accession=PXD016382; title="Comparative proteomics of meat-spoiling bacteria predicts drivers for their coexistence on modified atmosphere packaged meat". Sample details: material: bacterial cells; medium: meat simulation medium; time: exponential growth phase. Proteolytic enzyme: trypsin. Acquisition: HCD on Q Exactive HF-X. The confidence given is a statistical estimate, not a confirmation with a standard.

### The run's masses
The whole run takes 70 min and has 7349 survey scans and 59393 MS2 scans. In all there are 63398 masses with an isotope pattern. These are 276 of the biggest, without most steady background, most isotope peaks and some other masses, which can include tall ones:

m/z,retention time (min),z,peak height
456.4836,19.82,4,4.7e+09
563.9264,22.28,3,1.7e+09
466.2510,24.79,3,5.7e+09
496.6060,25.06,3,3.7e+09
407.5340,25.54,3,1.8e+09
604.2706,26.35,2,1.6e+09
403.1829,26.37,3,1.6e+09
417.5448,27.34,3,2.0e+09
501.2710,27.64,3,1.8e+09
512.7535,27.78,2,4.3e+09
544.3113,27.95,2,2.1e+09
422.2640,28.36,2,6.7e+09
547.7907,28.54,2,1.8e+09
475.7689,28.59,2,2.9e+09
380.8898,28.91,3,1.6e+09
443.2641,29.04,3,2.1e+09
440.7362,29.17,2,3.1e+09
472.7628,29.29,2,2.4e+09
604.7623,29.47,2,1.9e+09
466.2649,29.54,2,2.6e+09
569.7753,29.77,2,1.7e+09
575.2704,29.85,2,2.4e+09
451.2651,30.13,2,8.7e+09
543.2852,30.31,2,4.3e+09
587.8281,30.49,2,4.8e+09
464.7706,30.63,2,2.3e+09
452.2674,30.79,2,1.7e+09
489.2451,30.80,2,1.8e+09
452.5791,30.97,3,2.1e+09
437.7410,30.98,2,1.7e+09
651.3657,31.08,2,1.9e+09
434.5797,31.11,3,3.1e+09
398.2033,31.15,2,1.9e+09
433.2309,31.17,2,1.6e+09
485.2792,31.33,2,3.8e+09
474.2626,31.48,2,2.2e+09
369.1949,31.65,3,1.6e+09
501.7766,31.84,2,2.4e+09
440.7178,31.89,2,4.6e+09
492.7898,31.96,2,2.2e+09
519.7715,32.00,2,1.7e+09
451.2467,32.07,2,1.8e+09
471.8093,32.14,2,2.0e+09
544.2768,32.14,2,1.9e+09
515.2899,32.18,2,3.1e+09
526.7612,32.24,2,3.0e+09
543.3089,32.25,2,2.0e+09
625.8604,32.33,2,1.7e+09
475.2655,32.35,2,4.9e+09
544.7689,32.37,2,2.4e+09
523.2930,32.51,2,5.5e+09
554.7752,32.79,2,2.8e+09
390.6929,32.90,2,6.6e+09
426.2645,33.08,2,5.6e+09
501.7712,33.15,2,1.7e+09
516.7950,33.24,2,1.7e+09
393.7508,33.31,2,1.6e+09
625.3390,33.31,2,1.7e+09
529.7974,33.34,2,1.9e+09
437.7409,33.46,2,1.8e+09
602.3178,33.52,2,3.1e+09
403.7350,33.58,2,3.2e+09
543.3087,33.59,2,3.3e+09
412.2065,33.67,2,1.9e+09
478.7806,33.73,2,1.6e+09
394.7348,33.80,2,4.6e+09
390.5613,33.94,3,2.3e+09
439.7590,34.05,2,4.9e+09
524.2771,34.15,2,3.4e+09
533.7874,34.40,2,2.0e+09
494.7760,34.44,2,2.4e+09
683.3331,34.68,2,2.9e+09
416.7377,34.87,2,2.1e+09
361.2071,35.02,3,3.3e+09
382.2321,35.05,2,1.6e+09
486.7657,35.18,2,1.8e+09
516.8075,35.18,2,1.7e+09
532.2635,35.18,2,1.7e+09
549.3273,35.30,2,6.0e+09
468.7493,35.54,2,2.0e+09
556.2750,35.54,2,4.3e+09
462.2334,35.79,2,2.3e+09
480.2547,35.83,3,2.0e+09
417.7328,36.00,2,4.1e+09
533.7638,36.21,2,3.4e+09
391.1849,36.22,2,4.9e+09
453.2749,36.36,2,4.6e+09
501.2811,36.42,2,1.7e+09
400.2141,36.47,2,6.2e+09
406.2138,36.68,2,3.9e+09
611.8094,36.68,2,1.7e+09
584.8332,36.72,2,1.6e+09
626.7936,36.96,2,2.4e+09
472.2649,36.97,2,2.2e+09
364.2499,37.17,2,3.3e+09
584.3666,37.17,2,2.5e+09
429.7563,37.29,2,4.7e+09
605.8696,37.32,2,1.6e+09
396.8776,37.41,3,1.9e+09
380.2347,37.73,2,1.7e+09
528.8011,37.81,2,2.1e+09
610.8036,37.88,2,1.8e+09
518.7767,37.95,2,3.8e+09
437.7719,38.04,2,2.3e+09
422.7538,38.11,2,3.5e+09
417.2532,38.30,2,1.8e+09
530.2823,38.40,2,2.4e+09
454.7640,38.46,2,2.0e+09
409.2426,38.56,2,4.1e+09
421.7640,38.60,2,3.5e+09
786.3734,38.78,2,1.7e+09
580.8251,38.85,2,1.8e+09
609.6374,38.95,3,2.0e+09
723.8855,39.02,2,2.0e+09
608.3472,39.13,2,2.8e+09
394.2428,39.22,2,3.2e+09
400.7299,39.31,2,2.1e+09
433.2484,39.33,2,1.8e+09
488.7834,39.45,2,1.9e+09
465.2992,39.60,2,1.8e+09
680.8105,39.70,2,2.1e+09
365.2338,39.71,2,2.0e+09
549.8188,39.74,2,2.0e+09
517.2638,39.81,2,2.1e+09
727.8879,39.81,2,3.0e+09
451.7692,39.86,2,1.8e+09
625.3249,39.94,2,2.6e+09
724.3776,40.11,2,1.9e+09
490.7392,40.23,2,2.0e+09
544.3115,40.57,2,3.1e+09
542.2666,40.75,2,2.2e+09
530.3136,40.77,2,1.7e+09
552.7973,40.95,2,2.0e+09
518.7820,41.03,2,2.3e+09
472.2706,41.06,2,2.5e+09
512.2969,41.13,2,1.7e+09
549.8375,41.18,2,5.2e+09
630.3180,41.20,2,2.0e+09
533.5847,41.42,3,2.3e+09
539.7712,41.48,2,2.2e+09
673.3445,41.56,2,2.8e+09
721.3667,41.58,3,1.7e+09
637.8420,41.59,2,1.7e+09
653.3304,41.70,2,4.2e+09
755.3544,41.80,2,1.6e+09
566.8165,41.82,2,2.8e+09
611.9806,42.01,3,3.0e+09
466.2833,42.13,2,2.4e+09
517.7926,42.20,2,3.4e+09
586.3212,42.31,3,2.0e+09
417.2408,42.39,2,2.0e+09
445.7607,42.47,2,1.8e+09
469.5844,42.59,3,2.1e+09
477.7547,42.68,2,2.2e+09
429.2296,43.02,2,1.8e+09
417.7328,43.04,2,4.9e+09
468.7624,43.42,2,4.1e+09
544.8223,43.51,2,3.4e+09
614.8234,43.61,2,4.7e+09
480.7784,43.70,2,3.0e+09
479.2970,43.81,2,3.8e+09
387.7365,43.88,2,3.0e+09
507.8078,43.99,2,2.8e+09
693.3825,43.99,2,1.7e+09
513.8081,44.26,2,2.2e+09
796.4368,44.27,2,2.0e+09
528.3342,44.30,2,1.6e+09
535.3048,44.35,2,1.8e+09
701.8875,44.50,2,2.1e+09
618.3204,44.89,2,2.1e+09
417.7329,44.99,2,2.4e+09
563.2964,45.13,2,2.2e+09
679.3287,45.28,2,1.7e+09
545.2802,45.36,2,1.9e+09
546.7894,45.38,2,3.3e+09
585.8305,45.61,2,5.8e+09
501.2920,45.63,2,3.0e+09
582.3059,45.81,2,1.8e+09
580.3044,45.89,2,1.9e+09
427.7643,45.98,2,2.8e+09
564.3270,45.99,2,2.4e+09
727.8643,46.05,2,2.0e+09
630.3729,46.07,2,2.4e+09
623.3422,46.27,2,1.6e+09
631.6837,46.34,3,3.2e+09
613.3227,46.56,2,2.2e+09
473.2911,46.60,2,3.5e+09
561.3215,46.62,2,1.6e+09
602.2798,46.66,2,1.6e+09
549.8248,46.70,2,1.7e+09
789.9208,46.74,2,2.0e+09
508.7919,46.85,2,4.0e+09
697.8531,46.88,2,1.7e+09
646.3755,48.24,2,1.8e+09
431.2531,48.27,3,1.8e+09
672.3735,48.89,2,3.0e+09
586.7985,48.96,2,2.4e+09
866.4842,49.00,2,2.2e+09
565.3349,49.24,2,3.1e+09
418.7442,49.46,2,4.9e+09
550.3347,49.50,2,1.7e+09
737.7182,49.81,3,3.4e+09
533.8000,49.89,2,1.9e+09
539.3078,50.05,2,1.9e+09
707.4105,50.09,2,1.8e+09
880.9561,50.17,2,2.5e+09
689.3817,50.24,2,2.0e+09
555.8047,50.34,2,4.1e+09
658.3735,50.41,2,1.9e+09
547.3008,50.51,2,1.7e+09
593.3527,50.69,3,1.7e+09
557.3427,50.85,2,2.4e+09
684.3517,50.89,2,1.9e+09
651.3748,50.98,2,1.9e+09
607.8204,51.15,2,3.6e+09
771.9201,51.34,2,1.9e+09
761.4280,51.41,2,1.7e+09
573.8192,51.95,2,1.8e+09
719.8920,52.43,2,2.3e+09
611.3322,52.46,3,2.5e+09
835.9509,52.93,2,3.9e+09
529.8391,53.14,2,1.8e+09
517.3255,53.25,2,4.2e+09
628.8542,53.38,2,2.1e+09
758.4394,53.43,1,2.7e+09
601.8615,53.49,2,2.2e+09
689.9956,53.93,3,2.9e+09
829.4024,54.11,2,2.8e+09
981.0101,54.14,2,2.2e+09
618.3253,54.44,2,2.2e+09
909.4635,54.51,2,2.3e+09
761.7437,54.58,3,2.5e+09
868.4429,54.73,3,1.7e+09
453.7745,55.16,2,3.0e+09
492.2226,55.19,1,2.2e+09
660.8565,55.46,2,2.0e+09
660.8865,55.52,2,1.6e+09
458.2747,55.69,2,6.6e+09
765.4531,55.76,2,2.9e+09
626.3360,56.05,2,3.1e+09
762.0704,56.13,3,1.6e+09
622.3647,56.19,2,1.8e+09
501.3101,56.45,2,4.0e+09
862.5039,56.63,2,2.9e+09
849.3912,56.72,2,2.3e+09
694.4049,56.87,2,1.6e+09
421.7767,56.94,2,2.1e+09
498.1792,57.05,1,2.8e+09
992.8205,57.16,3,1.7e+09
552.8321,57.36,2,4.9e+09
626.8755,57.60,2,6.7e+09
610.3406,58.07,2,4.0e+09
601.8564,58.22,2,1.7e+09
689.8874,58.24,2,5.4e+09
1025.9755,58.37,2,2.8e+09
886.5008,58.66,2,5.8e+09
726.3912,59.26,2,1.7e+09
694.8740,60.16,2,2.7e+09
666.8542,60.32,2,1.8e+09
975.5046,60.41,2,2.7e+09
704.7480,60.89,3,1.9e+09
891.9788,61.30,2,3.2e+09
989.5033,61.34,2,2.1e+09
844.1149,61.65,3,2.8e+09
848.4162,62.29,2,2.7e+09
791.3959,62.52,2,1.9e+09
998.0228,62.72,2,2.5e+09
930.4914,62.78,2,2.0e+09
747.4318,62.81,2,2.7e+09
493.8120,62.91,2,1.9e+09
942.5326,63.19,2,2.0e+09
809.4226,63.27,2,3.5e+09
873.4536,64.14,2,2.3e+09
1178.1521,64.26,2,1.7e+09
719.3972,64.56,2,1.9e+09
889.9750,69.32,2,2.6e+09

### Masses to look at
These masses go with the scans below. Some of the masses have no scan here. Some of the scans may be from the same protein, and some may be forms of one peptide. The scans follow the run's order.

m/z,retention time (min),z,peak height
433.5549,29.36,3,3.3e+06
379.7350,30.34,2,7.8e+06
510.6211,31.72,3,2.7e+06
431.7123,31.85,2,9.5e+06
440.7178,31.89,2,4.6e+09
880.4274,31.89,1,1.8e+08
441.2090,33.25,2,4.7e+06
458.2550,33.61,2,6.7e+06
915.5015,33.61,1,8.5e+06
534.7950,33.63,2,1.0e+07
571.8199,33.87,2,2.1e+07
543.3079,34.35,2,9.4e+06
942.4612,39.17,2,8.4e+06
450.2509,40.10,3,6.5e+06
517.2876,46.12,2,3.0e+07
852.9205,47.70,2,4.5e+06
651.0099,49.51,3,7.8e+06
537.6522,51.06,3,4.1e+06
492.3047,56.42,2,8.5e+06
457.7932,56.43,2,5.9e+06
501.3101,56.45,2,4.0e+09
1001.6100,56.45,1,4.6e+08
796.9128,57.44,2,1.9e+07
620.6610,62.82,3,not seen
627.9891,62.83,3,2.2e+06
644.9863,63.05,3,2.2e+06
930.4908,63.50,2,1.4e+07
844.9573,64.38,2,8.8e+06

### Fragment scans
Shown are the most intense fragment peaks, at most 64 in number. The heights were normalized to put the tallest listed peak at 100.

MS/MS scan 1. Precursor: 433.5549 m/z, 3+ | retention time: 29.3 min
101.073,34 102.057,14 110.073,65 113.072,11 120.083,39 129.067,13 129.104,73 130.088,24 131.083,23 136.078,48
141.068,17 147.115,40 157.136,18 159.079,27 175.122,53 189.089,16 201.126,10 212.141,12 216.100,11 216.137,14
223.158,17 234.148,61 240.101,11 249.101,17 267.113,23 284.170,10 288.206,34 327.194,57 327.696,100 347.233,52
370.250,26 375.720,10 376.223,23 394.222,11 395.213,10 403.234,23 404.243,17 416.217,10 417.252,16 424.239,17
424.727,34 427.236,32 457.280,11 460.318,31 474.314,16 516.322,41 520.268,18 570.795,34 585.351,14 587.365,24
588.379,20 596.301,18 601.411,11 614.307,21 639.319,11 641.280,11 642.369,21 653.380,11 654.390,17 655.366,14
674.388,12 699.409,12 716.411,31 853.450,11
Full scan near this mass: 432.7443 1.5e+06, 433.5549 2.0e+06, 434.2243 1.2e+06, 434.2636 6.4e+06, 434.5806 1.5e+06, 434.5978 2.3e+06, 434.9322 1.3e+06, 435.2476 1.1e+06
Labelled peaks: imm. E at 102.057; imm. H at 110.073; a2 at 131.083; b2-H2O at 141.068; b2 at 159.079; y1 at 175.122; y2 at 288.206; y3 at 417.252; y7^2 at 427.236; y4 at 516.322; y9^2 at 520.268; y10^2 at 570.795; y5 at 587.365; y11^2 at 614.307; y6 at 716.411
Call: ASTGEHEAVELR 0.99
Protein: Enolase (eno, A0AB35G0D6)

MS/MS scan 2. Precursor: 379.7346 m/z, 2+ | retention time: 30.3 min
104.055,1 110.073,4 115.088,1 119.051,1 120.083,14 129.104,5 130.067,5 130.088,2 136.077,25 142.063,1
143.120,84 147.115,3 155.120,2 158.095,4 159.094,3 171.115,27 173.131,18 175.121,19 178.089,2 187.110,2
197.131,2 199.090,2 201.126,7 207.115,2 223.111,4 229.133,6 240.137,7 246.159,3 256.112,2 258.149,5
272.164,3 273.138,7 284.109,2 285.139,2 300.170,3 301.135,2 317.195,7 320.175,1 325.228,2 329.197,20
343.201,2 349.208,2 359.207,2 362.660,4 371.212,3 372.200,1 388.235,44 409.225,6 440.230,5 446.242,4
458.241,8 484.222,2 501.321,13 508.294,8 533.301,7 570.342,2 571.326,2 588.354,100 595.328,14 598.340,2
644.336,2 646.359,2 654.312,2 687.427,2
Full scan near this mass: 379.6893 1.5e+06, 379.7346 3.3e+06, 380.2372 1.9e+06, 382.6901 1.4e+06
Labelled peaks: a2 at 143.120; y1-NH3 at 158.095; b2 at 171.115; int SI-CO at 173.131; y1 at 175.121; int VS at 187.110; int SI at 201.126; y2-NH3 at 229.133; b3-H2O at 240.137; y2 at 246.159; b3 at 258.149; int SIA at 272.164; y3-NH3 at 300.170; y3 at 317.195; int SIAA at 343.201; y4-NH3 at 371.212; y4 at 388.235; y5 at 501.321; y6-H2O at 570.342; y6-NH3 at 571.326; y6 at 588.354; y7 at 687.427
Call: AVSIAAAR 0.99
Protein: Enolase (eno, A0AB35G0D6)

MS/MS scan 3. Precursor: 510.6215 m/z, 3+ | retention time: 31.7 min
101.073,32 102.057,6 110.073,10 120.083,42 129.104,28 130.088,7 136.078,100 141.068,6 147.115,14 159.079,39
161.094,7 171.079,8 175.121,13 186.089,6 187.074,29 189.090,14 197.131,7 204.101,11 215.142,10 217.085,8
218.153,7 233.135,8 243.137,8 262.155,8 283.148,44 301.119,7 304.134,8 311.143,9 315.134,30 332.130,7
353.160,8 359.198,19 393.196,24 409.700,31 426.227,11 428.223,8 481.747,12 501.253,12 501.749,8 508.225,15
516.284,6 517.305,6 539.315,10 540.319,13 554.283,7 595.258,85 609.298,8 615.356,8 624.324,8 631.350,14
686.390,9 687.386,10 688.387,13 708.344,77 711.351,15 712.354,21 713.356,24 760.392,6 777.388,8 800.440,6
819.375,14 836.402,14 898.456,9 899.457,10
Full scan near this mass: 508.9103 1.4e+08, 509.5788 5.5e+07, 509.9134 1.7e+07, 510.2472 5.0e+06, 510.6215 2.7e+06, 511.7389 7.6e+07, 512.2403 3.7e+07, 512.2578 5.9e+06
Labelled peaks: y1-H2O at 129.104; y1-NH3 at 130.088; b2-H2O at 141.068; y1 at 147.115; b2 at 159.079; y2 at 218.153; b4-NH3 at 428.223; b5 at 516.284; y5 at 517.305; b6 at 615.356; y6 at 631.350; b7 at 686.390; b8 at 800.440
Call: GTTK[+57.0215]AVANVNDAIAK 0.35; alternatively none of these 0.65
Protein: Enolase (eno, A0AB35G0D6), if the peptide is right

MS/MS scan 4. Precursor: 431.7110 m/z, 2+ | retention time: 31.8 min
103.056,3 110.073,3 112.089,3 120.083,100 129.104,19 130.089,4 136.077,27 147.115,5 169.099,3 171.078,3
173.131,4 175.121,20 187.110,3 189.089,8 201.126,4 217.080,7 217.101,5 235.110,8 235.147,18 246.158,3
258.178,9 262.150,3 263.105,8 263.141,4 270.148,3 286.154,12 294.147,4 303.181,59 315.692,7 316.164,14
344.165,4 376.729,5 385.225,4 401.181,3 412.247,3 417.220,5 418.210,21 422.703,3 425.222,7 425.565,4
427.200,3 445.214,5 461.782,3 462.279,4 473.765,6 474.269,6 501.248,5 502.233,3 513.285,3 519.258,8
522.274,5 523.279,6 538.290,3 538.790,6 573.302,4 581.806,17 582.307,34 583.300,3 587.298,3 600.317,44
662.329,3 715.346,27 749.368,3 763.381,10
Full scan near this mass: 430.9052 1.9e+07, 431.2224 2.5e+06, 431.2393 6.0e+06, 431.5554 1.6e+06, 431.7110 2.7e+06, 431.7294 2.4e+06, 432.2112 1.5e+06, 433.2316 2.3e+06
Labelled peaks: imm. R-NH3 at 112.089; imm. F at 120.083; y1 at 175.121; a2 at 235.110; b2 at 263.105; y2-NH3 at 286.154; y2 at 303.181; b3-H2O at 344.165; y3-NH3 at 401.181; a4 at 417.220; y3 at 418.210; precursor-H2O^2 at 422.703; b4-H2O at 427.200; b4 at 445.214; y4 at 501.248; y5-H2O at 582.307; y5 at 600.317; y6 at 715.346
Call: FDVT[-18.0106]DQR 0.35; alternatively none of these 0.65
Protein: Enolase (eno, A0AB35G0D6), if the peptide is right

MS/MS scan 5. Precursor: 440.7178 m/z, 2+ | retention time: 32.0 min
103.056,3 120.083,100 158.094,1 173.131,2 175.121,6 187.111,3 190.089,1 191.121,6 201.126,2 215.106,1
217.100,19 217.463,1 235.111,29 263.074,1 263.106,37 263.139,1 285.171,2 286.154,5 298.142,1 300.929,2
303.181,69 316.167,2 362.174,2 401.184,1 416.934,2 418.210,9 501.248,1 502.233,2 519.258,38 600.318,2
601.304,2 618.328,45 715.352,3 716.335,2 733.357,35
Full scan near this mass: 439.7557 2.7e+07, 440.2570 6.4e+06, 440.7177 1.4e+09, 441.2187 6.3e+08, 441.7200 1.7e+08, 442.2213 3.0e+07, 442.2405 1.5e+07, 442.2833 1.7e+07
Labelled peaks: imm. F at 120.083; y1-NH3 at 158.094; int VT-CO at 173.131; y1 at 175.121; int DV-CO at 187.111; int VT at 201.126; int DV at 215.106; a2 at 235.111; b2 at 263.106; y2-H2O at 285.171; y2-NH3 at 286.154; y2 at 303.181; b3 at 362.174; y3-NH3 at 401.184; y3 at 418.210; y4-H2O at 501.248; y4-NH3 at 502.233; y4 at 519.258; y5-H2O at 600.318; y5-NH3 at 601.304; y5 at 618.328; y6-H2O at 715.352; y6-NH3 at 716.335; y6 at 733.357
Call: FDVTDQR 0.99
Protein: Enolase (eno, A0AB35G0D6)

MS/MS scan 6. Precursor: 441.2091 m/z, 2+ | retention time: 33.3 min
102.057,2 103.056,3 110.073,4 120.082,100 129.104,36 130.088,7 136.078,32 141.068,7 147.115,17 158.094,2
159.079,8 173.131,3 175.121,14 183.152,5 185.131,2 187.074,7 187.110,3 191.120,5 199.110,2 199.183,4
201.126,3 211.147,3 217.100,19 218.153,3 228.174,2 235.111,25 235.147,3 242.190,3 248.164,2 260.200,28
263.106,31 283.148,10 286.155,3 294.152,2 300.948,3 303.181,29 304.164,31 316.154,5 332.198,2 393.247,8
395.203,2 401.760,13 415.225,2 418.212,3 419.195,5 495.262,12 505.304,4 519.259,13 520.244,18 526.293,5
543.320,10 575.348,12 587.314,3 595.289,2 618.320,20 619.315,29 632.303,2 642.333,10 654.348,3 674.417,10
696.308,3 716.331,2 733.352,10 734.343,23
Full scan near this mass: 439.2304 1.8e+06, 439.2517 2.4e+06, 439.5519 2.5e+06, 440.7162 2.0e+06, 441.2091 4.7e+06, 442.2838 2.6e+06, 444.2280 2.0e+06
Compared with scan 5, this peptide measures about 0.98 Da heavier. The peaks in common include scan 5's b2 and y1. Moved by the same mass: that scan's y2 to 304.164, y3 to 419.195, y4 to 520.244, y5 to 619.315, y6 to 734.343.
Labelled peaks: imm. F at 120.082; y1-NH3 at 158.094; int VT-CO at 173.131; y1 at 175.121; int VT at 201.126; a2 at 235.111; b2 at 263.106; y2-H2O at 286.155; y2 at 304.164; int DVT at 316.154; y3 at 419.195; y4 at 520.244; y5 at 619.315; y6-H2O at 716.331; y6 at 734.343
Call: FDVTDQ[+0.9840]R 0.95
Protein: Enolase (eno, A0AB35G0D6)

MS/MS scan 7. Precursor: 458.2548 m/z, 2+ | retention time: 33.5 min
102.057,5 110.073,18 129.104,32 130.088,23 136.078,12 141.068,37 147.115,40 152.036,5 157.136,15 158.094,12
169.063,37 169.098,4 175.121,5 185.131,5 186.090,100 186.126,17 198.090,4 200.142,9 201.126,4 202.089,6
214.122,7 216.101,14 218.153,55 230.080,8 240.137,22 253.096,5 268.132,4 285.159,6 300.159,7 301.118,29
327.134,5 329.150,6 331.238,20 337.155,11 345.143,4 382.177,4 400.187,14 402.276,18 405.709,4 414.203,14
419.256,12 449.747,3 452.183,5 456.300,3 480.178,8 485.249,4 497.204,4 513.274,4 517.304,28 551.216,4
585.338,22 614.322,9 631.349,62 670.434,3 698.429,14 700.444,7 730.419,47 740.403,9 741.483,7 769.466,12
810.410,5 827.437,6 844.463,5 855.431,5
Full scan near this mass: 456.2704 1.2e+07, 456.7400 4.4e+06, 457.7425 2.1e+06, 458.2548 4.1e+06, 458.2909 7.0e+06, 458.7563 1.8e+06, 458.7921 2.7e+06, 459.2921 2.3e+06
Labelled peaks: y1-H2O at 129.104; y1-NH3 at 130.088; y1 at 147.115; int AI-CO at 157.136; a2 at 158.094; b2-NH3 at 169.063; int AI at 185.131; b2 at 186.090; int NV-CO at 186.126; y2-H2O at 200.142; y2-NH3 at 201.126; int NV at 214.122; y2 at 218.153; int ND at 230.080; b3-NH3 at 268.132; b3 at 285.159; int DAI at 300.159; int NDA at 301.118; int VND at 329.150; y3 at 331.238; b4-NH3 at 382.177; int VNDA at 400.187; y4 at 402.276; int NDAI at 414.203; b5-NH3 at 497.204; y5 at 517.304; y6-NH3 at 614.322; y6 at 631.349; y7 at 730.419; y8-NH3 at 827.437; y8 at 844.463
Call: ANVNDAIAK 0.99
Protein: Enolase (eno, A0AB35G0D6)

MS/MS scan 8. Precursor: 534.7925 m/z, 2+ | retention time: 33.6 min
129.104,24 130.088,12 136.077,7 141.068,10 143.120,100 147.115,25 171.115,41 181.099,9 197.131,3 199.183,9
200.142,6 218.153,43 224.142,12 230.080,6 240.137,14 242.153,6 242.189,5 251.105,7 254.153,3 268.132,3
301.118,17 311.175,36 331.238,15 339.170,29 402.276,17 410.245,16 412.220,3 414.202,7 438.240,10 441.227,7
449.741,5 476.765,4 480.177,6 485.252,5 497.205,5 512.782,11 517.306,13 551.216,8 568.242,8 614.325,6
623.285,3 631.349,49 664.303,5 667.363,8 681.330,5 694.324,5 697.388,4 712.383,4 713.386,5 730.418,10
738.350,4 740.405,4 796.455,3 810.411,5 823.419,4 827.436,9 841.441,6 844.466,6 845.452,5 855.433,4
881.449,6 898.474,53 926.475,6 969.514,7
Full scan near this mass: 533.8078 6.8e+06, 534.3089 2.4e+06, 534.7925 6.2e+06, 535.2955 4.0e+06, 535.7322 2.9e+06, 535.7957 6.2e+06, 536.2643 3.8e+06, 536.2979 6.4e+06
Against scan 7, this peptide measures about 153.08 Da heavier. The two peak together, so the shorter may have broken off the longer in the ion source. Shared peaks include scan 7's y1, y2, y3, y4, y5, y6 and y7. Moved by the same mass: scan 7's b2 to 339.170 (b4 here), b3 to 438.240 (b5 here).
Labelled peaks: y1-H2O at 129.104; y1-NH3 at 130.088; a2 at 143.120; y1 at 147.115; b2 at 171.115; y2-H2O at 200.142; y2 at 218.153; b3-H2O at 224.142; int ND at 230.080; b3 at 242.153; int VAN[-17.0265] at 268.132; int NDA at 301.118; a4 at 311.175; y3 at 331.238; b4 at 339.170; y4 at 402.276; a5 at 410.245; int NDAI at 414.202; b5 at 438.240; y9-NH3^2 at 441.227; y9^2 at 449.741; y5 at 517.306; y6-NH3 at 614.325; y6 at 631.349; y7-NH3 at 713.386; y7 at 730.418; b8 at 738.350; y8-NH3 at 810.411; y8 at 827.436; y9-NH3 at 881.449; y9 at 898.474
Call: AVAN[-17.0265]VNDAIAK 0.75; alternatively none of these 0.25
Protein: Enolase (eno, A0AB35G0D6), if the peptide is right

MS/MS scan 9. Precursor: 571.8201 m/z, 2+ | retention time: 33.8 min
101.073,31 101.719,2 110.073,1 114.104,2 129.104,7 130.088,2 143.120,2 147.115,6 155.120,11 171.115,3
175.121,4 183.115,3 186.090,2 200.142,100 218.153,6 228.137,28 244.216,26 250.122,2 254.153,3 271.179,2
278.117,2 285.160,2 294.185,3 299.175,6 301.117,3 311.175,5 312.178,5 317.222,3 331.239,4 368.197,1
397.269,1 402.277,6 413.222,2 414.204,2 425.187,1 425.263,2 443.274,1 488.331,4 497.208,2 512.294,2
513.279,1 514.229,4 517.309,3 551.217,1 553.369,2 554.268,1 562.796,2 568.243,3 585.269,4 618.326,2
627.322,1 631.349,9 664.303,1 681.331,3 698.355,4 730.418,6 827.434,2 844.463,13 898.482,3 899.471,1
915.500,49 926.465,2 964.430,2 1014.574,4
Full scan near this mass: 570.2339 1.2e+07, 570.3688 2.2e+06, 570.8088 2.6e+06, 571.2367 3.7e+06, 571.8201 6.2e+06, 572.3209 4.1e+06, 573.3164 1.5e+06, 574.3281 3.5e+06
Against scan 7, the neutral mass is about 227.13 Da heavier. Shared peaks include that scan's y1, y2, y3, y4, y5, y6, y7 and y8. Moved by the same mass: scan 7's b2 to 413.222 (b4 here), b3 to 512.294 (b5 here).
Labelled peaks: a1 at 101.073; y1-H2O at 129.104; y1-NH3 at 130.088; int VA-CO at 143.120; y1 at 147.115; int VA at 171.115; int AN at 186.090; a2 at 200.142; y2 at 218.153; b2 at 228.137; a3 at 271.179; int VAN at 285.160; b3 at 299.175; int NDA at 301.117; y3 at 331.239; y4 at 402.277; b4 at 413.222; int NDAI at 414.204; b5 at 512.294; y5 at 517.309; y6 at 631.349; y7 at 730.418; y8-NH3 at 827.434; y8 at 844.463; y9-NH3 at 898.482; y9 at 915.500; y10 at 1014.574
Call: [+57.0215]-AVANVNDAIAK 0.85; alternatively none of these 0.15
Protein: Enolase (eno, A0AB35G0D6)

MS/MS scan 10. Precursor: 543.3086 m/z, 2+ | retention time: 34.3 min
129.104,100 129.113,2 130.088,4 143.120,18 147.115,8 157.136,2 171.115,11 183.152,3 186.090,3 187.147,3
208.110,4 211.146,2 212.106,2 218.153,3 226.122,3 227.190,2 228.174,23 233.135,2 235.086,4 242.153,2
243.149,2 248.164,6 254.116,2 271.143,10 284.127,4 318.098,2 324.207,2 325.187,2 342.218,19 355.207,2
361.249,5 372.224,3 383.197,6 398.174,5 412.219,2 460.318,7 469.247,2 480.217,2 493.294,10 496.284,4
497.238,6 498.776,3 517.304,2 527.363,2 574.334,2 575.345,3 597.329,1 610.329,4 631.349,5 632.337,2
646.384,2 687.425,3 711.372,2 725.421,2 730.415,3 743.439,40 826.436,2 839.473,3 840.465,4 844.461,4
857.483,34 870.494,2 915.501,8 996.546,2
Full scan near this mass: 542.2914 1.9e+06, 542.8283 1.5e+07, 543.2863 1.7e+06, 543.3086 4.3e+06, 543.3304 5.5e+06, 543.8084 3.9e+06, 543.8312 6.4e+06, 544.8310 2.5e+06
Against scan 9, the neutral mass is about 57.02 Da lighter. Recurring here: scan 9's y1, y2, y5, y6, y7, y8 and y9. Moved by the same mass: scan 9's b2 to 171.115, b3 to 242.153.
Labelled peaks: y1-H2O at 129.104; y1-NH3 at 130.088; a2 at 143.120; y1 at 147.115; b2 at 171.115; y2 at 218.153; b3 at 242.153; y5 at 517.304; y6 at 631.349; y7 at 730.415; y8 at 844.461; y9 at 915.501
Call: AVANVNDAIAK 0.99
Protein: Enolase (eno, A0AB35G0D6)
Apparently also in the isolation window: VKNPADVLTK/2 at m/z 542.83, with b2 at 228.174; y2 at 248.164; b3 at 342.218; y3 at 361.249; y4 at 460.318; y5 at 575.345; y6 at 646.384; y7 at 743.439; y8 at 857.483

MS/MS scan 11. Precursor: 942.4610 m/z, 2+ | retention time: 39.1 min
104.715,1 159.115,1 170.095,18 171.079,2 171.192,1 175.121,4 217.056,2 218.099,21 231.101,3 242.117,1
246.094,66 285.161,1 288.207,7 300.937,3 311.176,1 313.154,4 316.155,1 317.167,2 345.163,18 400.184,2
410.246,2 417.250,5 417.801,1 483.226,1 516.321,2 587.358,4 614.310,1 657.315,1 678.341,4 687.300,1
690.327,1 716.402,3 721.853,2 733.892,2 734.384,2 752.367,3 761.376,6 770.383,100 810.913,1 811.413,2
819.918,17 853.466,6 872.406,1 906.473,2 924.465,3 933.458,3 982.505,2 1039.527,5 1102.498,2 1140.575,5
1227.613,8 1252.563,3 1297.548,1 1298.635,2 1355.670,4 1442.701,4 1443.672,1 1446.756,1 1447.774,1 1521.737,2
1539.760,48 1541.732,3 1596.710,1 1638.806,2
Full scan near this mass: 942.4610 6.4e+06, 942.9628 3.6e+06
Relative to scan 1, the neutral mass is about 585.26 Da heavier. The peaks in common include scan 1's y1, y2, y3, y4, y5, y6 and y11^2.
Labelled peaks: y1 at 175.121; a2 at 218.099; int PSG at 242.117; b2 at 246.094; y2 at 288.207; int PSGA at 313.154; a3 at 317.167; b3 at 345.163; y3 at 417.250; y4 at 516.321; y5 at 587.358; y11^2 at 614.310; b7 at 657.315; y13^2 at 678.341; y6 at 716.402; y14^2 at 721.853; y15-H2O^2 at 761.376; y15^2 at 770.383; y16-H2O^2 at 810.913; y16-NH3^2 at 811.413; y16^2 at 819.918; y7 at 853.466; precursor-H2O^2 at 933.458; y8 at 982.505; y9 at 1039.527; y10 at 1140.575; y11 at 1227.613; b13 at 1297.548; y12 at 1298.635; y13 at 1355.670; y14 at 1442.701; y15-H2O at 1521.737; y15 at 1539.760; b16 at 1596.710
Call: [+57.0215]-GMVPSGASTGEHEAVELR 0.65; alternatively GM[+57.0215]VPSGASTGEHEAVELR 0.05; alternatively none of these 0.30
Protein: Enolase (eno, A0AB35G0D6), if the peptide is right

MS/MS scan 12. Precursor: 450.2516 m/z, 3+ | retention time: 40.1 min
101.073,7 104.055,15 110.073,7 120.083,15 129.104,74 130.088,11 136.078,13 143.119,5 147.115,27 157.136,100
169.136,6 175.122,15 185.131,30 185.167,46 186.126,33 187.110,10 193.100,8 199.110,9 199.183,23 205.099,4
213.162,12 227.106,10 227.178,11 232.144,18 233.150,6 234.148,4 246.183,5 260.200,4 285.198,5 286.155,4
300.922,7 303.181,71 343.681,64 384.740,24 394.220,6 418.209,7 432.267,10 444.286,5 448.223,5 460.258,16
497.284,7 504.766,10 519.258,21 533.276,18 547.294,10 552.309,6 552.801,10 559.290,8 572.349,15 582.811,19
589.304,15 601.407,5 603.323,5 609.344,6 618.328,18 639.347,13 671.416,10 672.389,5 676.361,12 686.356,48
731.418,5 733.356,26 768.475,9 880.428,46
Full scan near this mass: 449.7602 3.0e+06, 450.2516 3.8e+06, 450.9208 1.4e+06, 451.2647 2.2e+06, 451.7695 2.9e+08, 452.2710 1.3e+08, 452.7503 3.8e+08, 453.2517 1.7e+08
Compared with scan 5, this peptide measures about 468.31 Da heavier. Recurring here: scan 5's y1, y2, y3, y4, y5 and y6. Shifted by that mass: scan 5's b2 to 731.418 (b7 here).
Labelled peaks: imm. Q at 101.073; imm. F at 120.083; a2 at 157.136; y1 at 175.122; b2 at 185.131; y2-NH3 at 286.155; y2 at 303.181; y3 at 418.209; int VGKF at 432.267; int GKFD at 448.223; y8^2 at 504.766; y4 at 519.258; y9^2 at 533.276; y10^2 at 582.811; y5 at 618.328; b7 at 731.418; y6 at 733.356; y7 at 880.428
Call: ALVGKFDVTDQR 0.99
Protein: Enolase (eno, A0AB35G0D6)

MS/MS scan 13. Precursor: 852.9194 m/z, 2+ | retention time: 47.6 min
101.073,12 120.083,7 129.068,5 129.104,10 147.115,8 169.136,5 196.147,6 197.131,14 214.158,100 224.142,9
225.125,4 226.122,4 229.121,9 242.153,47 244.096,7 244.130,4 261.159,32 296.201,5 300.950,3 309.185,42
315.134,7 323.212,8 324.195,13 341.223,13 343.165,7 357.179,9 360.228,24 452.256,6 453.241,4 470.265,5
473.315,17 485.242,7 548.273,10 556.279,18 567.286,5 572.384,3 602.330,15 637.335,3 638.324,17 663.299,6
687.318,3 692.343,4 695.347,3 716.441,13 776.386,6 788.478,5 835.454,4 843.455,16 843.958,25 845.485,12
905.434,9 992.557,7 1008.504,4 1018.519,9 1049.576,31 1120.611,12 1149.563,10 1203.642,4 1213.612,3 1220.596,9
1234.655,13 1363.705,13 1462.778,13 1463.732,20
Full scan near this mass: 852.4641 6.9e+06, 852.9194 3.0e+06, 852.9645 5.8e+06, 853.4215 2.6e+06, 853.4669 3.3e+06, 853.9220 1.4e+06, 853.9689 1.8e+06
Labelled peaks: a1 at 101.073; b1 at 129.068; y1-H2O at 129.104; y1 at 147.115; a2 at 214.158; b2-H2O at 224.142; int ID at 229.121; b2 at 242.153; int DQ at 244.096; y2-NH3 at 244.130; y2 at 261.159; int DQA at 315.134; b3 at 357.179; b4 at 485.242; y5 at 548.273; b5 at 556.279; y6 at 663.299; b6 at 687.318; y7 at 776.386; y8 at 905.434; y9 at 1018.519; y10 at 1149.563; y11 at 1220.596
Call: [+57.0215]-AIDQAMIELDGTENK 0.85; alternatively none of these 0.15
Protein: Enolase (eno, A0AB35G0D6)

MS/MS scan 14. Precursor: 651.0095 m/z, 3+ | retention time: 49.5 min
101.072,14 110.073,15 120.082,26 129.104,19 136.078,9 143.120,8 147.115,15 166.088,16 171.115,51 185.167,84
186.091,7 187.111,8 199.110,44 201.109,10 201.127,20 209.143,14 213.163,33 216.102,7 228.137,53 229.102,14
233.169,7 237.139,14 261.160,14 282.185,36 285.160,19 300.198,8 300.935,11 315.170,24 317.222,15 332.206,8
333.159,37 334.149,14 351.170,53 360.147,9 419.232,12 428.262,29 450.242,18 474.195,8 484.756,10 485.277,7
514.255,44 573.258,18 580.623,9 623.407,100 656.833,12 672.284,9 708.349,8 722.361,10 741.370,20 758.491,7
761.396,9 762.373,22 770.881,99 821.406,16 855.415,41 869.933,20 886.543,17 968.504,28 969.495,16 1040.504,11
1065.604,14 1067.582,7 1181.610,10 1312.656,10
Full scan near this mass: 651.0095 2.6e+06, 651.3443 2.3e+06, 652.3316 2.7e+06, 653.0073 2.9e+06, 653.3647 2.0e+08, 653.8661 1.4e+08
Labelled peaks: imm. H at 110.073; y1-H2O at 129.104; y1 at 147.115; a2 at 185.167; int GGA at 186.091; b2 at 213.163; y2 at 261.160; int ING at 285.160; y3-NH3 at 315.170; int PMM at 360.147; y4 at 419.232; y10^2 at 484.756; int PMMNV at 573.258; y13^2 at 656.833; y14^2 at 722.361; y8 at 741.370; y15-NH3^2 at 762.373; y15^2 at 770.881; y16^2 at 821.406; y9 at 855.415; y17^2 at 869.933; y10 at 968.504; y11 at 1067.582; y12 at 1181.610; y13 at 1312.656
Call: VLPTPMMNVINGGAHSANK 0.99
Protein: Enolase (eno, A0AB35G0D6)

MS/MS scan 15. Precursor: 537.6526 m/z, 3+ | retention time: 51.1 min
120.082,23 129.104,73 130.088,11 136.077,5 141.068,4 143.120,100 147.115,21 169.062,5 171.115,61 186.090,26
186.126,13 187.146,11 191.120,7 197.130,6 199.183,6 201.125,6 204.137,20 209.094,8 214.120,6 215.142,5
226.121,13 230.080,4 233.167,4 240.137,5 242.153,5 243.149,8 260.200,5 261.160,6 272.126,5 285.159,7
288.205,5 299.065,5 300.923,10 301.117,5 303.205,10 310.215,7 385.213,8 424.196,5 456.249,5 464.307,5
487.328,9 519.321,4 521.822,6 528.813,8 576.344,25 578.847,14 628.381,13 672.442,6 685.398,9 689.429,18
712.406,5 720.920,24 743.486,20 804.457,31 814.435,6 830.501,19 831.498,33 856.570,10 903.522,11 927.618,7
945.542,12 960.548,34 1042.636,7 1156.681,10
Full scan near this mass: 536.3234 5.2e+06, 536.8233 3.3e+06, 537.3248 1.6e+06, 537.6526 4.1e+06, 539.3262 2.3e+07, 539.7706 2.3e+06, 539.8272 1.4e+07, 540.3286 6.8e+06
Against scan 10, this peptide measures about 525.33 Da heavier. Recurring here: that scan's b2, b3 and y1. Moved by the same mass: scan 10's y2 to 743.486 (y7 here), y5 to 1042.636 (y10 here), y6 to 1156.681 (y11 here).
Labelled peaks: y1-H2O at 129.104; y1-NH3 at 130.088; a2 at 143.120; y1 at 147.115; b2 at 171.115; int AN at 186.090; y2-H2O at 186.126; y2 at 204.137; int NV at 214.120; int ND at 230.080; b3 at 242.153; int VAN at 285.159; int NDA at 301.117; y3 at 303.205; y9^2 at 464.307; y5 at 487.328; y10^2 at 521.822; y11^2 at 578.847; y12^2 at 628.381; y6 at 672.442; y13^2 at 685.398; y14-NH3^2 at 712.406; y14^2 at 720.920; y7 at 743.486; y8 at 856.570; y9 at 927.618; y10 at 1042.636; y11 at 1156.681
Call: AVANVNDAIAK[+57.0215]ALVGK 0.90
Protein: Enolase (eno, A0AB35G0D6)

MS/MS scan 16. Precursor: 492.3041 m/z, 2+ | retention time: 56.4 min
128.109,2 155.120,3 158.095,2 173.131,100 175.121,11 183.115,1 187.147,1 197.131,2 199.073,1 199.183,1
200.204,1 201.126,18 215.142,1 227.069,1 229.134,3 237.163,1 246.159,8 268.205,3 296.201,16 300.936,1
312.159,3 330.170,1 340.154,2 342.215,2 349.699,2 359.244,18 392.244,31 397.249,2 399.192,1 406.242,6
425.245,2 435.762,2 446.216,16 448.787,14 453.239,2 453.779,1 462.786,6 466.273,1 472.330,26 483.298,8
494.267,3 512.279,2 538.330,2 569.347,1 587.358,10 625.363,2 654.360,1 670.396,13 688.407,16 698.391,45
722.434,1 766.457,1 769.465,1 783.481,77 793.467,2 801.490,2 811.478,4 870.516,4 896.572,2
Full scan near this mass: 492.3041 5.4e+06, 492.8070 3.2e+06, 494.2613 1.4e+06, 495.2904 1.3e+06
Labelled peaks: y1-NH3 at 158.095; a2 at 173.131; y1 at 175.121; b2-H2O at 183.115; int IT[-18.0106] at 197.131; int T[-18.0106]D at 199.073; b2 at 201.126; y2-NH3 at 229.134; y2 at 246.159; b3-H2O at 296.201; int IT[-18.0106]D at 312.159; y3-NH3 at 342.215; y3 at 359.244; y7^2 at 392.244; b4 at 397.249; int LIT[-18.0106]D at 425.245; y8^2 at 448.787; y4 at 472.330; precursor-H2O^2 at 483.298; b5-H2O at 494.267; b5 at 512.279; y5-H2O at 569.347; y5 at 587.358; b6 at 625.363; y6 at 670.396; y7-NH3 at 766.457; y7 at 783.481; y8 at 896.572
Call: SLIT[-18.0106]DIIAR 0.55; alternatively none of these 0.45
Protein: Enolase (eno, A0AB35G0D6), if the peptide is right

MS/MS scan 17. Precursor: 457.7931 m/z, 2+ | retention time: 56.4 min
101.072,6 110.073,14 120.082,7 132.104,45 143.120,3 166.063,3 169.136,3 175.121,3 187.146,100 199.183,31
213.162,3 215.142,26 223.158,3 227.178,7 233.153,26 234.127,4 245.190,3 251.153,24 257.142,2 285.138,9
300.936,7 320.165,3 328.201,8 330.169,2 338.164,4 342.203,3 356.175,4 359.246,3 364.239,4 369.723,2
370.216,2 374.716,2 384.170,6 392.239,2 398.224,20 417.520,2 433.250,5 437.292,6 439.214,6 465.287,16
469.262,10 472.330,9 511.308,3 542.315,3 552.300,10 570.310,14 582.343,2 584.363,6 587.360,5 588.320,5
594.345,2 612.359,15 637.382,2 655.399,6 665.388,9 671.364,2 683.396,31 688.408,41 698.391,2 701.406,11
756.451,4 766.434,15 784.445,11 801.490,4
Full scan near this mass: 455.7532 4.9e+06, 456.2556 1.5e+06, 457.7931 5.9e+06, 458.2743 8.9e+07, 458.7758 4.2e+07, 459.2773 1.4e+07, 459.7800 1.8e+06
Labelled peaks: y1 at 175.121; a2 at 199.183; b2 at 227.178; y3 at 359.246; y7-H2O^2 at 392.239; y4 at 472.330; y5 at 587.360; y6 at 688.408; y7 at 801.490
Call: LITDIIAR 0.90
Protein: Enolase (eno, A0AB35G0D6)

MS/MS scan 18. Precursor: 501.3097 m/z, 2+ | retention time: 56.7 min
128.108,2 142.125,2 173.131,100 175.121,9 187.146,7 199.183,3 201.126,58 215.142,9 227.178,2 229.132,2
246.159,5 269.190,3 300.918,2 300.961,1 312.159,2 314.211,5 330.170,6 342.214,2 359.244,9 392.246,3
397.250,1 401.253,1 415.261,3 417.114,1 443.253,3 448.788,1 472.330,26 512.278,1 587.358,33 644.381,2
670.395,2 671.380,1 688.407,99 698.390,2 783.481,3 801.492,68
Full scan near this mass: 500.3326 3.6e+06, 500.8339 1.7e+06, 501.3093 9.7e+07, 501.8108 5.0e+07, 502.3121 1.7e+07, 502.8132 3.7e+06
Against scan 17, this peptide measures about 87.03 Da heavier. The two peak together, so the shorter may have broken off the longer in the ion source. Recurring here: scan 17's y1, y3, y4, y5, y6 and y7. Shifted by that mass: scan 17's b2 to 314.211 (b3 here).
Labelled peaks: a2 at 173.131; y1 at 175.121; int IT-CO at 187.146; int LI-CO at 199.183; b2 at 201.126; int IT at 215.142; int LI at 227.178; y2-NH3 at 229.132; y2 at 246.159; int ITD-H2O at 312.159; b3 at 314.211; int ITD at 330.170; y3-NH3 at 342.214; y3 at 359.244; y7-H2O^2 at 392.246; b4-H2O at 397.250; y7^2 at 401.253; b4 at 415.261; int LITD at 443.253; y8-H2O^2 at 448.788; y4 at 472.330; b5-H2O at 512.278; y5 at 587.358; y6-H2O at 670.395; y6-NH3 at 671.380; y6 at 688.407; y7-H2O at 783.481; y7 at 801.492
Call: SLITDIIAR 0.99
Protein: Enolase (eno, A0AB35G0D6)

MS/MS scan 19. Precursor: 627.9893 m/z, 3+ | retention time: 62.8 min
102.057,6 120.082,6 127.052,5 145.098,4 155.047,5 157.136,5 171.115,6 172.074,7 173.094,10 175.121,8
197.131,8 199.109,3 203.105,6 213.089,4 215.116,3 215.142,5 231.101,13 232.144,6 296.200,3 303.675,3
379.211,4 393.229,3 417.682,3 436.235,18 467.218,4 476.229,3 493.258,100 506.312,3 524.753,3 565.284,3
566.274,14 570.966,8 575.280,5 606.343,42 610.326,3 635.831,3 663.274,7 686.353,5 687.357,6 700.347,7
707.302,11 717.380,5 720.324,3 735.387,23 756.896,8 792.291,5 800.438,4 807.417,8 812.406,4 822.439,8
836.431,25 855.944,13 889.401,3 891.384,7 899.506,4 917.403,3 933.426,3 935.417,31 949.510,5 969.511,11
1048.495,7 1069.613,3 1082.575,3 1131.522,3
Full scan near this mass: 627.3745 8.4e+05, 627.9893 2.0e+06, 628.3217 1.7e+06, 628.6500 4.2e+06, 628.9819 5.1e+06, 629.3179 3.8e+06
Labelled peaks: imm. E at 102.057; imm. F at 120.082; b2-NH3 at 155.047; int LG at 171.115; b2 at 172.074; y1 at 175.121; int TL-H2O at 197.131; int PT at 199.109; int TE-CO at 203.105; int TE-H2O at 213.089; y2-NH3 at 215.116; int TL at 215.142; int TE at 231.101; y2 at 232.144; y6^2 at 303.675; y3 at 379.211; y4 at 436.235; y5-NH3 at 476.229; y5 at 493.258; y16^3 at 570.966; y6 at 606.343; y12^2 at 635.831; y13^2 at 700.347; y7-H2O at 717.380; y7 at 735.387; y14^2 at 756.896; y15^2 at 807.417; y8 at 836.431; y16^2 at 855.944; y9 at 949.510
Call: GNPTLEAEVITELGGFGR and a sodium ion in place of a proton (+21.982 Da), position not fixed by the fragments 0.90
Protein: Enolase (eno, A0AB35G0D6)

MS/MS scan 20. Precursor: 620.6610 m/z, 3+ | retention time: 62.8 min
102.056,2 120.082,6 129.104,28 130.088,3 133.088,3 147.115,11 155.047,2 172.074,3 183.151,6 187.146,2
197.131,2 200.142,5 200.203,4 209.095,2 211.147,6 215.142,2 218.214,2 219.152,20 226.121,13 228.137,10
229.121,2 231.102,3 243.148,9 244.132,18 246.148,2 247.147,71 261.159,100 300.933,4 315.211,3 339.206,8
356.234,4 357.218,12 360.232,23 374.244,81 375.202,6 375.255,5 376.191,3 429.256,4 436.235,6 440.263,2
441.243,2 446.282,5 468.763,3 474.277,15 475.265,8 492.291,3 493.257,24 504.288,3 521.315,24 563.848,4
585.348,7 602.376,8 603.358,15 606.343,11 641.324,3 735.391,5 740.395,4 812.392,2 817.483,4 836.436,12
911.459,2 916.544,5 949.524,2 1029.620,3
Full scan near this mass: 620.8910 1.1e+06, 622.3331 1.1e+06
Relative to scan 19, this peptide measures about 21.98 Da lighter. Shared peaks include scan 19's b2, y4, y5, y6, y7, y8 and y9.
Labelled peaks: imm. E at 102.056; imm. F at 120.082; b2-NH3 at 155.047; b2 at 172.074; y4 at 436.235; y9^2 at 475.265; y5 at 493.257; y6 at 606.343; y7 at 735.391; b8 at 812.392; y8 at 836.436; b9 at 911.459; y9 at 949.524
Call: GNPTLEAEVITELGGFGR 0.90
Protein: Enolase (eno, A0AB35G0D6)

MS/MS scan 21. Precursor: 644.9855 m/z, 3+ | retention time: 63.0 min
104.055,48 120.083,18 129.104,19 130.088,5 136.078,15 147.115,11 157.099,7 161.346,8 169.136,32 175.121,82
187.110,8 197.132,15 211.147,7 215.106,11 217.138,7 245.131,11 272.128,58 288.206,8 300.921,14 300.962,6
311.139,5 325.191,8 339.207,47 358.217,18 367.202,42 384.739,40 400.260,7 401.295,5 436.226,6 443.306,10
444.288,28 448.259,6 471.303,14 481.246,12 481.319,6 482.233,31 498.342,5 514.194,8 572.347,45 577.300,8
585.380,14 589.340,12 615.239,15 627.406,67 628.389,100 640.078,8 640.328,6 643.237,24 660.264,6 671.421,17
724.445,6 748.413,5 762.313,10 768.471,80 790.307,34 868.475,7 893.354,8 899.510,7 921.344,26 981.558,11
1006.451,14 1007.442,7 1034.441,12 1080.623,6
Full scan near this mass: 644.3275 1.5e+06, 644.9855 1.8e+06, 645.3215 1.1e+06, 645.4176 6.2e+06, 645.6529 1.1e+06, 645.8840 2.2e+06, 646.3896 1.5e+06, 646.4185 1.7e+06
Labelled peaks: imm. M at 104.055; imm. F at 120.083; y1-H2O at 129.104; y1-NH3 at 130.088; y1 at 147.115; a2 at 187.110; b2 at 215.106; int PVGA at 325.191; y8^2 at 384.739; y4 at 444.288; y6 at 572.347; a5 at 615.239; b5 at 643.237; y7 at 671.421; a6 at 762.313; y8 at 768.471; b6 at 790.307; a7 at 893.354; y9 at 899.510; b7 at 921.344; b8 at 1034.441
Call: VDFQEFMIMPVGAPTVK and an aluminium ion in place of three protons (+23.958 Da), position not fixed by the fragments 0.90
Protein: Enolase (eno, A0AB35G0D6)

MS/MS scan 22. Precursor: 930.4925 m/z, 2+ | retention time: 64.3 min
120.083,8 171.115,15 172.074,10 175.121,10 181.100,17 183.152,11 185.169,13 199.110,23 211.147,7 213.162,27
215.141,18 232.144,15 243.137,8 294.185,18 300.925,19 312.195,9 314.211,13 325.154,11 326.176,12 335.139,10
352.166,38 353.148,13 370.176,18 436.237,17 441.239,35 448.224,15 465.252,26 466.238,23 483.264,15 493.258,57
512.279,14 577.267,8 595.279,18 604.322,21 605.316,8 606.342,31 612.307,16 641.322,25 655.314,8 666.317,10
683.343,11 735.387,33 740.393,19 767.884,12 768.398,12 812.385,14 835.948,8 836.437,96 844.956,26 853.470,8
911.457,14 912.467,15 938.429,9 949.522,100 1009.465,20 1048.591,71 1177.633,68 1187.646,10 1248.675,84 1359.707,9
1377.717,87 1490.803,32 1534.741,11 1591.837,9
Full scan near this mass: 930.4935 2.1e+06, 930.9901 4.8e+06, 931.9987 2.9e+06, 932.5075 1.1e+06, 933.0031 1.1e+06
The same neutral mass as scan 20, at another charge, but 2 min later. The peaks in common include scan 20's b8, b9, y4, y5, y6, y7, y8 and y9.
Labelled peaks: imm. F at 120.083; int LG at 171.115; b2 at 172.074; y1 at 175.121; int PT-H2O at 181.100; int VI-CO at 185.169; int PT at 199.110; int VI at 213.162; int TL at 215.141; y2 at 232.144; int LE at 243.137; int PTL-H2O at 294.185; int PTL at 312.195; int VIT at 314.211; b4-H2O at 352.166; b4-NH3 at 353.148; b4 at 370.176; y4 at 436.237; int PTLE at 441.239; b5-H2O at 465.252; b5-NH3 at 466.238; b5 at 483.264; y5 at 493.258; int PTLEA at 512.279; b6-NH3 at 595.279; y6 at 606.342; b6 at 612.307; int PTLEAE at 641.322; b7-NH3 at 666.317; b7 at 683.343; y7 at 735.387; b8 at 812.385; y16-H2O^2 at 835.948; y8 at 836.437; y16^2 at 844.956; b9 at 911.457; b9 M+1 at 912.467; y9 at 949.522; y10 at 1048.591; y11 at 1177.633; y12 at 1248.675; y13-H2O at 1359.707; y13 at 1377.717; y14 at 1490.803
Call: GNPTLEAEVITELGGFGR 0.99
Protein: Enolase (eno, A0AB35G0D6)

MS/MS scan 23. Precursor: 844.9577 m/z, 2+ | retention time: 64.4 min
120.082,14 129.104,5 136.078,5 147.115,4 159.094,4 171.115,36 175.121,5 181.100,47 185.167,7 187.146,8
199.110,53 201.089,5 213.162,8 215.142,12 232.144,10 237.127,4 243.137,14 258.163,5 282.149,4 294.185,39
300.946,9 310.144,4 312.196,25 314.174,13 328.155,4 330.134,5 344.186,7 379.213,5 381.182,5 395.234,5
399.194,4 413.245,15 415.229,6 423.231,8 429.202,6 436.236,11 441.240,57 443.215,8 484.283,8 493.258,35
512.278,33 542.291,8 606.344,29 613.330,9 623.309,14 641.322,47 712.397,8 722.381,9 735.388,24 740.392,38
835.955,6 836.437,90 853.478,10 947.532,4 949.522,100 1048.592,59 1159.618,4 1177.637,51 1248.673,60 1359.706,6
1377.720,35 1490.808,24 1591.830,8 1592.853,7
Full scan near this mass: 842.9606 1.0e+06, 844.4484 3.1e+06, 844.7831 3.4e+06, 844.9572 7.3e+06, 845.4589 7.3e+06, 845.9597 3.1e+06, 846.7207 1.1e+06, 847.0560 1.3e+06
Relative to scan 20, this peptide measures about 171.06 Da lighter. Shared peaks include that scan's y4, y5, y6, y7, y8 and y9. Shifted by that mass: that scan's b8 to 641.322 (b6 here), b9 to 740.392 (b7 here).
Labelled peaks: imm. F at 120.082; a2 at 171.115; y1 at 175.121; b2-H2O at 181.100; int VI-CO at 185.167; int TL-CO at 187.146; b2 at 199.110; int EA at 201.089; int VI at 213.162; int TL at 215.142; y2 at 232.144; int LE at 243.137; b3-H2O at 294.185; b3 at 312.196; int LEA at 314.174; int EAE at 330.134; int TLE at 344.186; y3 at 379.213; a4 at 413.245; b4-H2O at 423.231; int EAEV at 429.202; y4 at 436.236; b4 at 441.240; a5 at 484.283; y5 at 493.258; b5 at 512.278; y6 at 606.344; a6 at 613.330; b6-H2O at 623.309; b6 at 641.322; a7 at 712.397; b7-H2O at 722.381; y7 at 735.388; b7 at 740.392; precursor-H2O^2 at 835.955; y8 at 836.437; b8 at 853.478; y9 at 949.522; y10 at 1048.592; y11-H2O at 1159.618; y11 at 1177.637; y12 at 1248.673; y13-H2O at 1359.706; y13 at 1377.720; y14 at 1490.808
Call: PTLEAEVITELGGFGR 0.99
Protein: Enolase (eno, A0AB35G0D6)

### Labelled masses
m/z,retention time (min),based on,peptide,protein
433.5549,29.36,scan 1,ASTGEHEAVELR,eno
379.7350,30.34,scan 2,AVSIAAAR,eno
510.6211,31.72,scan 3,GTTK[+57.0215]AVANVNDAIAK (only a guess),"eno, if the peptide is right"
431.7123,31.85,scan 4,FDVT[-18.0106]DQR (only a guess),"eno, if the peptide is right"
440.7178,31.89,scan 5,FDVTDQR,eno
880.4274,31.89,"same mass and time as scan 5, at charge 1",FDVTDQR,eno
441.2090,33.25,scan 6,FDVTDQ[+0.9840]R,eno
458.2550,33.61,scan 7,ANVNDAIAK,eno
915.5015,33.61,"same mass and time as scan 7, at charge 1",ANVNDAIAK,eno
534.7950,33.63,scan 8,AVAN[-17.0265]VNDAIAK (uncertain),"eno, if the peptide is right"
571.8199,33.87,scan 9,[+57.0215]-AVANVNDAIAK,eno
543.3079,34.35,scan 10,AVANVNDAIAK,eno
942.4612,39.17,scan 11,[+57.0215]-GMVPSGASTGEHEAVELR (uncertain),"eno, if the peptide is right"
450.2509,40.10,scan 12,ALVGKFDVTDQR,eno
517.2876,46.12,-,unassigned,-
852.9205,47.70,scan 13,[+57.0215]-AIDQAMIELDGTENK,eno
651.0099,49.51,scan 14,VLPTPMMNVINGGAHSANK,eno
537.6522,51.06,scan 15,AVANVNDAIAK[+57.0215]ALVGK,eno
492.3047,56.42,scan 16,SLIT[-18.0106]DIIAR (uncertain),"eno, if the peptide is right"
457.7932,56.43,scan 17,LITDIIAR,eno
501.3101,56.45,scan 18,SLITDIIAR,eno
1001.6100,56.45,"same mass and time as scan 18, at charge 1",SLITDIIAR,eno
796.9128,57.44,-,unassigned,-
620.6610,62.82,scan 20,GNPTLEAEVITELGGFGR,eno
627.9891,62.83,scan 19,"GNPTLEAEVITELGGFGR plus a sodium ion in place of a proton (+21.982 Da), site not determined",eno
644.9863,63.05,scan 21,VDFQEFMIMPVGAPTVK with an aluminium ion in place of three protons (+23.958 Da) (unlocalised),eno
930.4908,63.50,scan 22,GNPTLEAEVITELGGFGR,eno
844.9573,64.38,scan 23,PTLEAEVITELGGFGR,eno

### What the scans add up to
- Scans 1, 2, 5, 6, 7, 9, 10, 12, 13, 14, 15, 17, 18, 19, 20, 21, 22 and 23: 14 peptides of Enolase (eno, A0AB35G0D6). These scans cover residues 2-10, 17-34, 41-52, 67-104, 114-121 and 142-177 of its 441 residues. Scans 3, 4, 8, 11 and 16 may belong here too.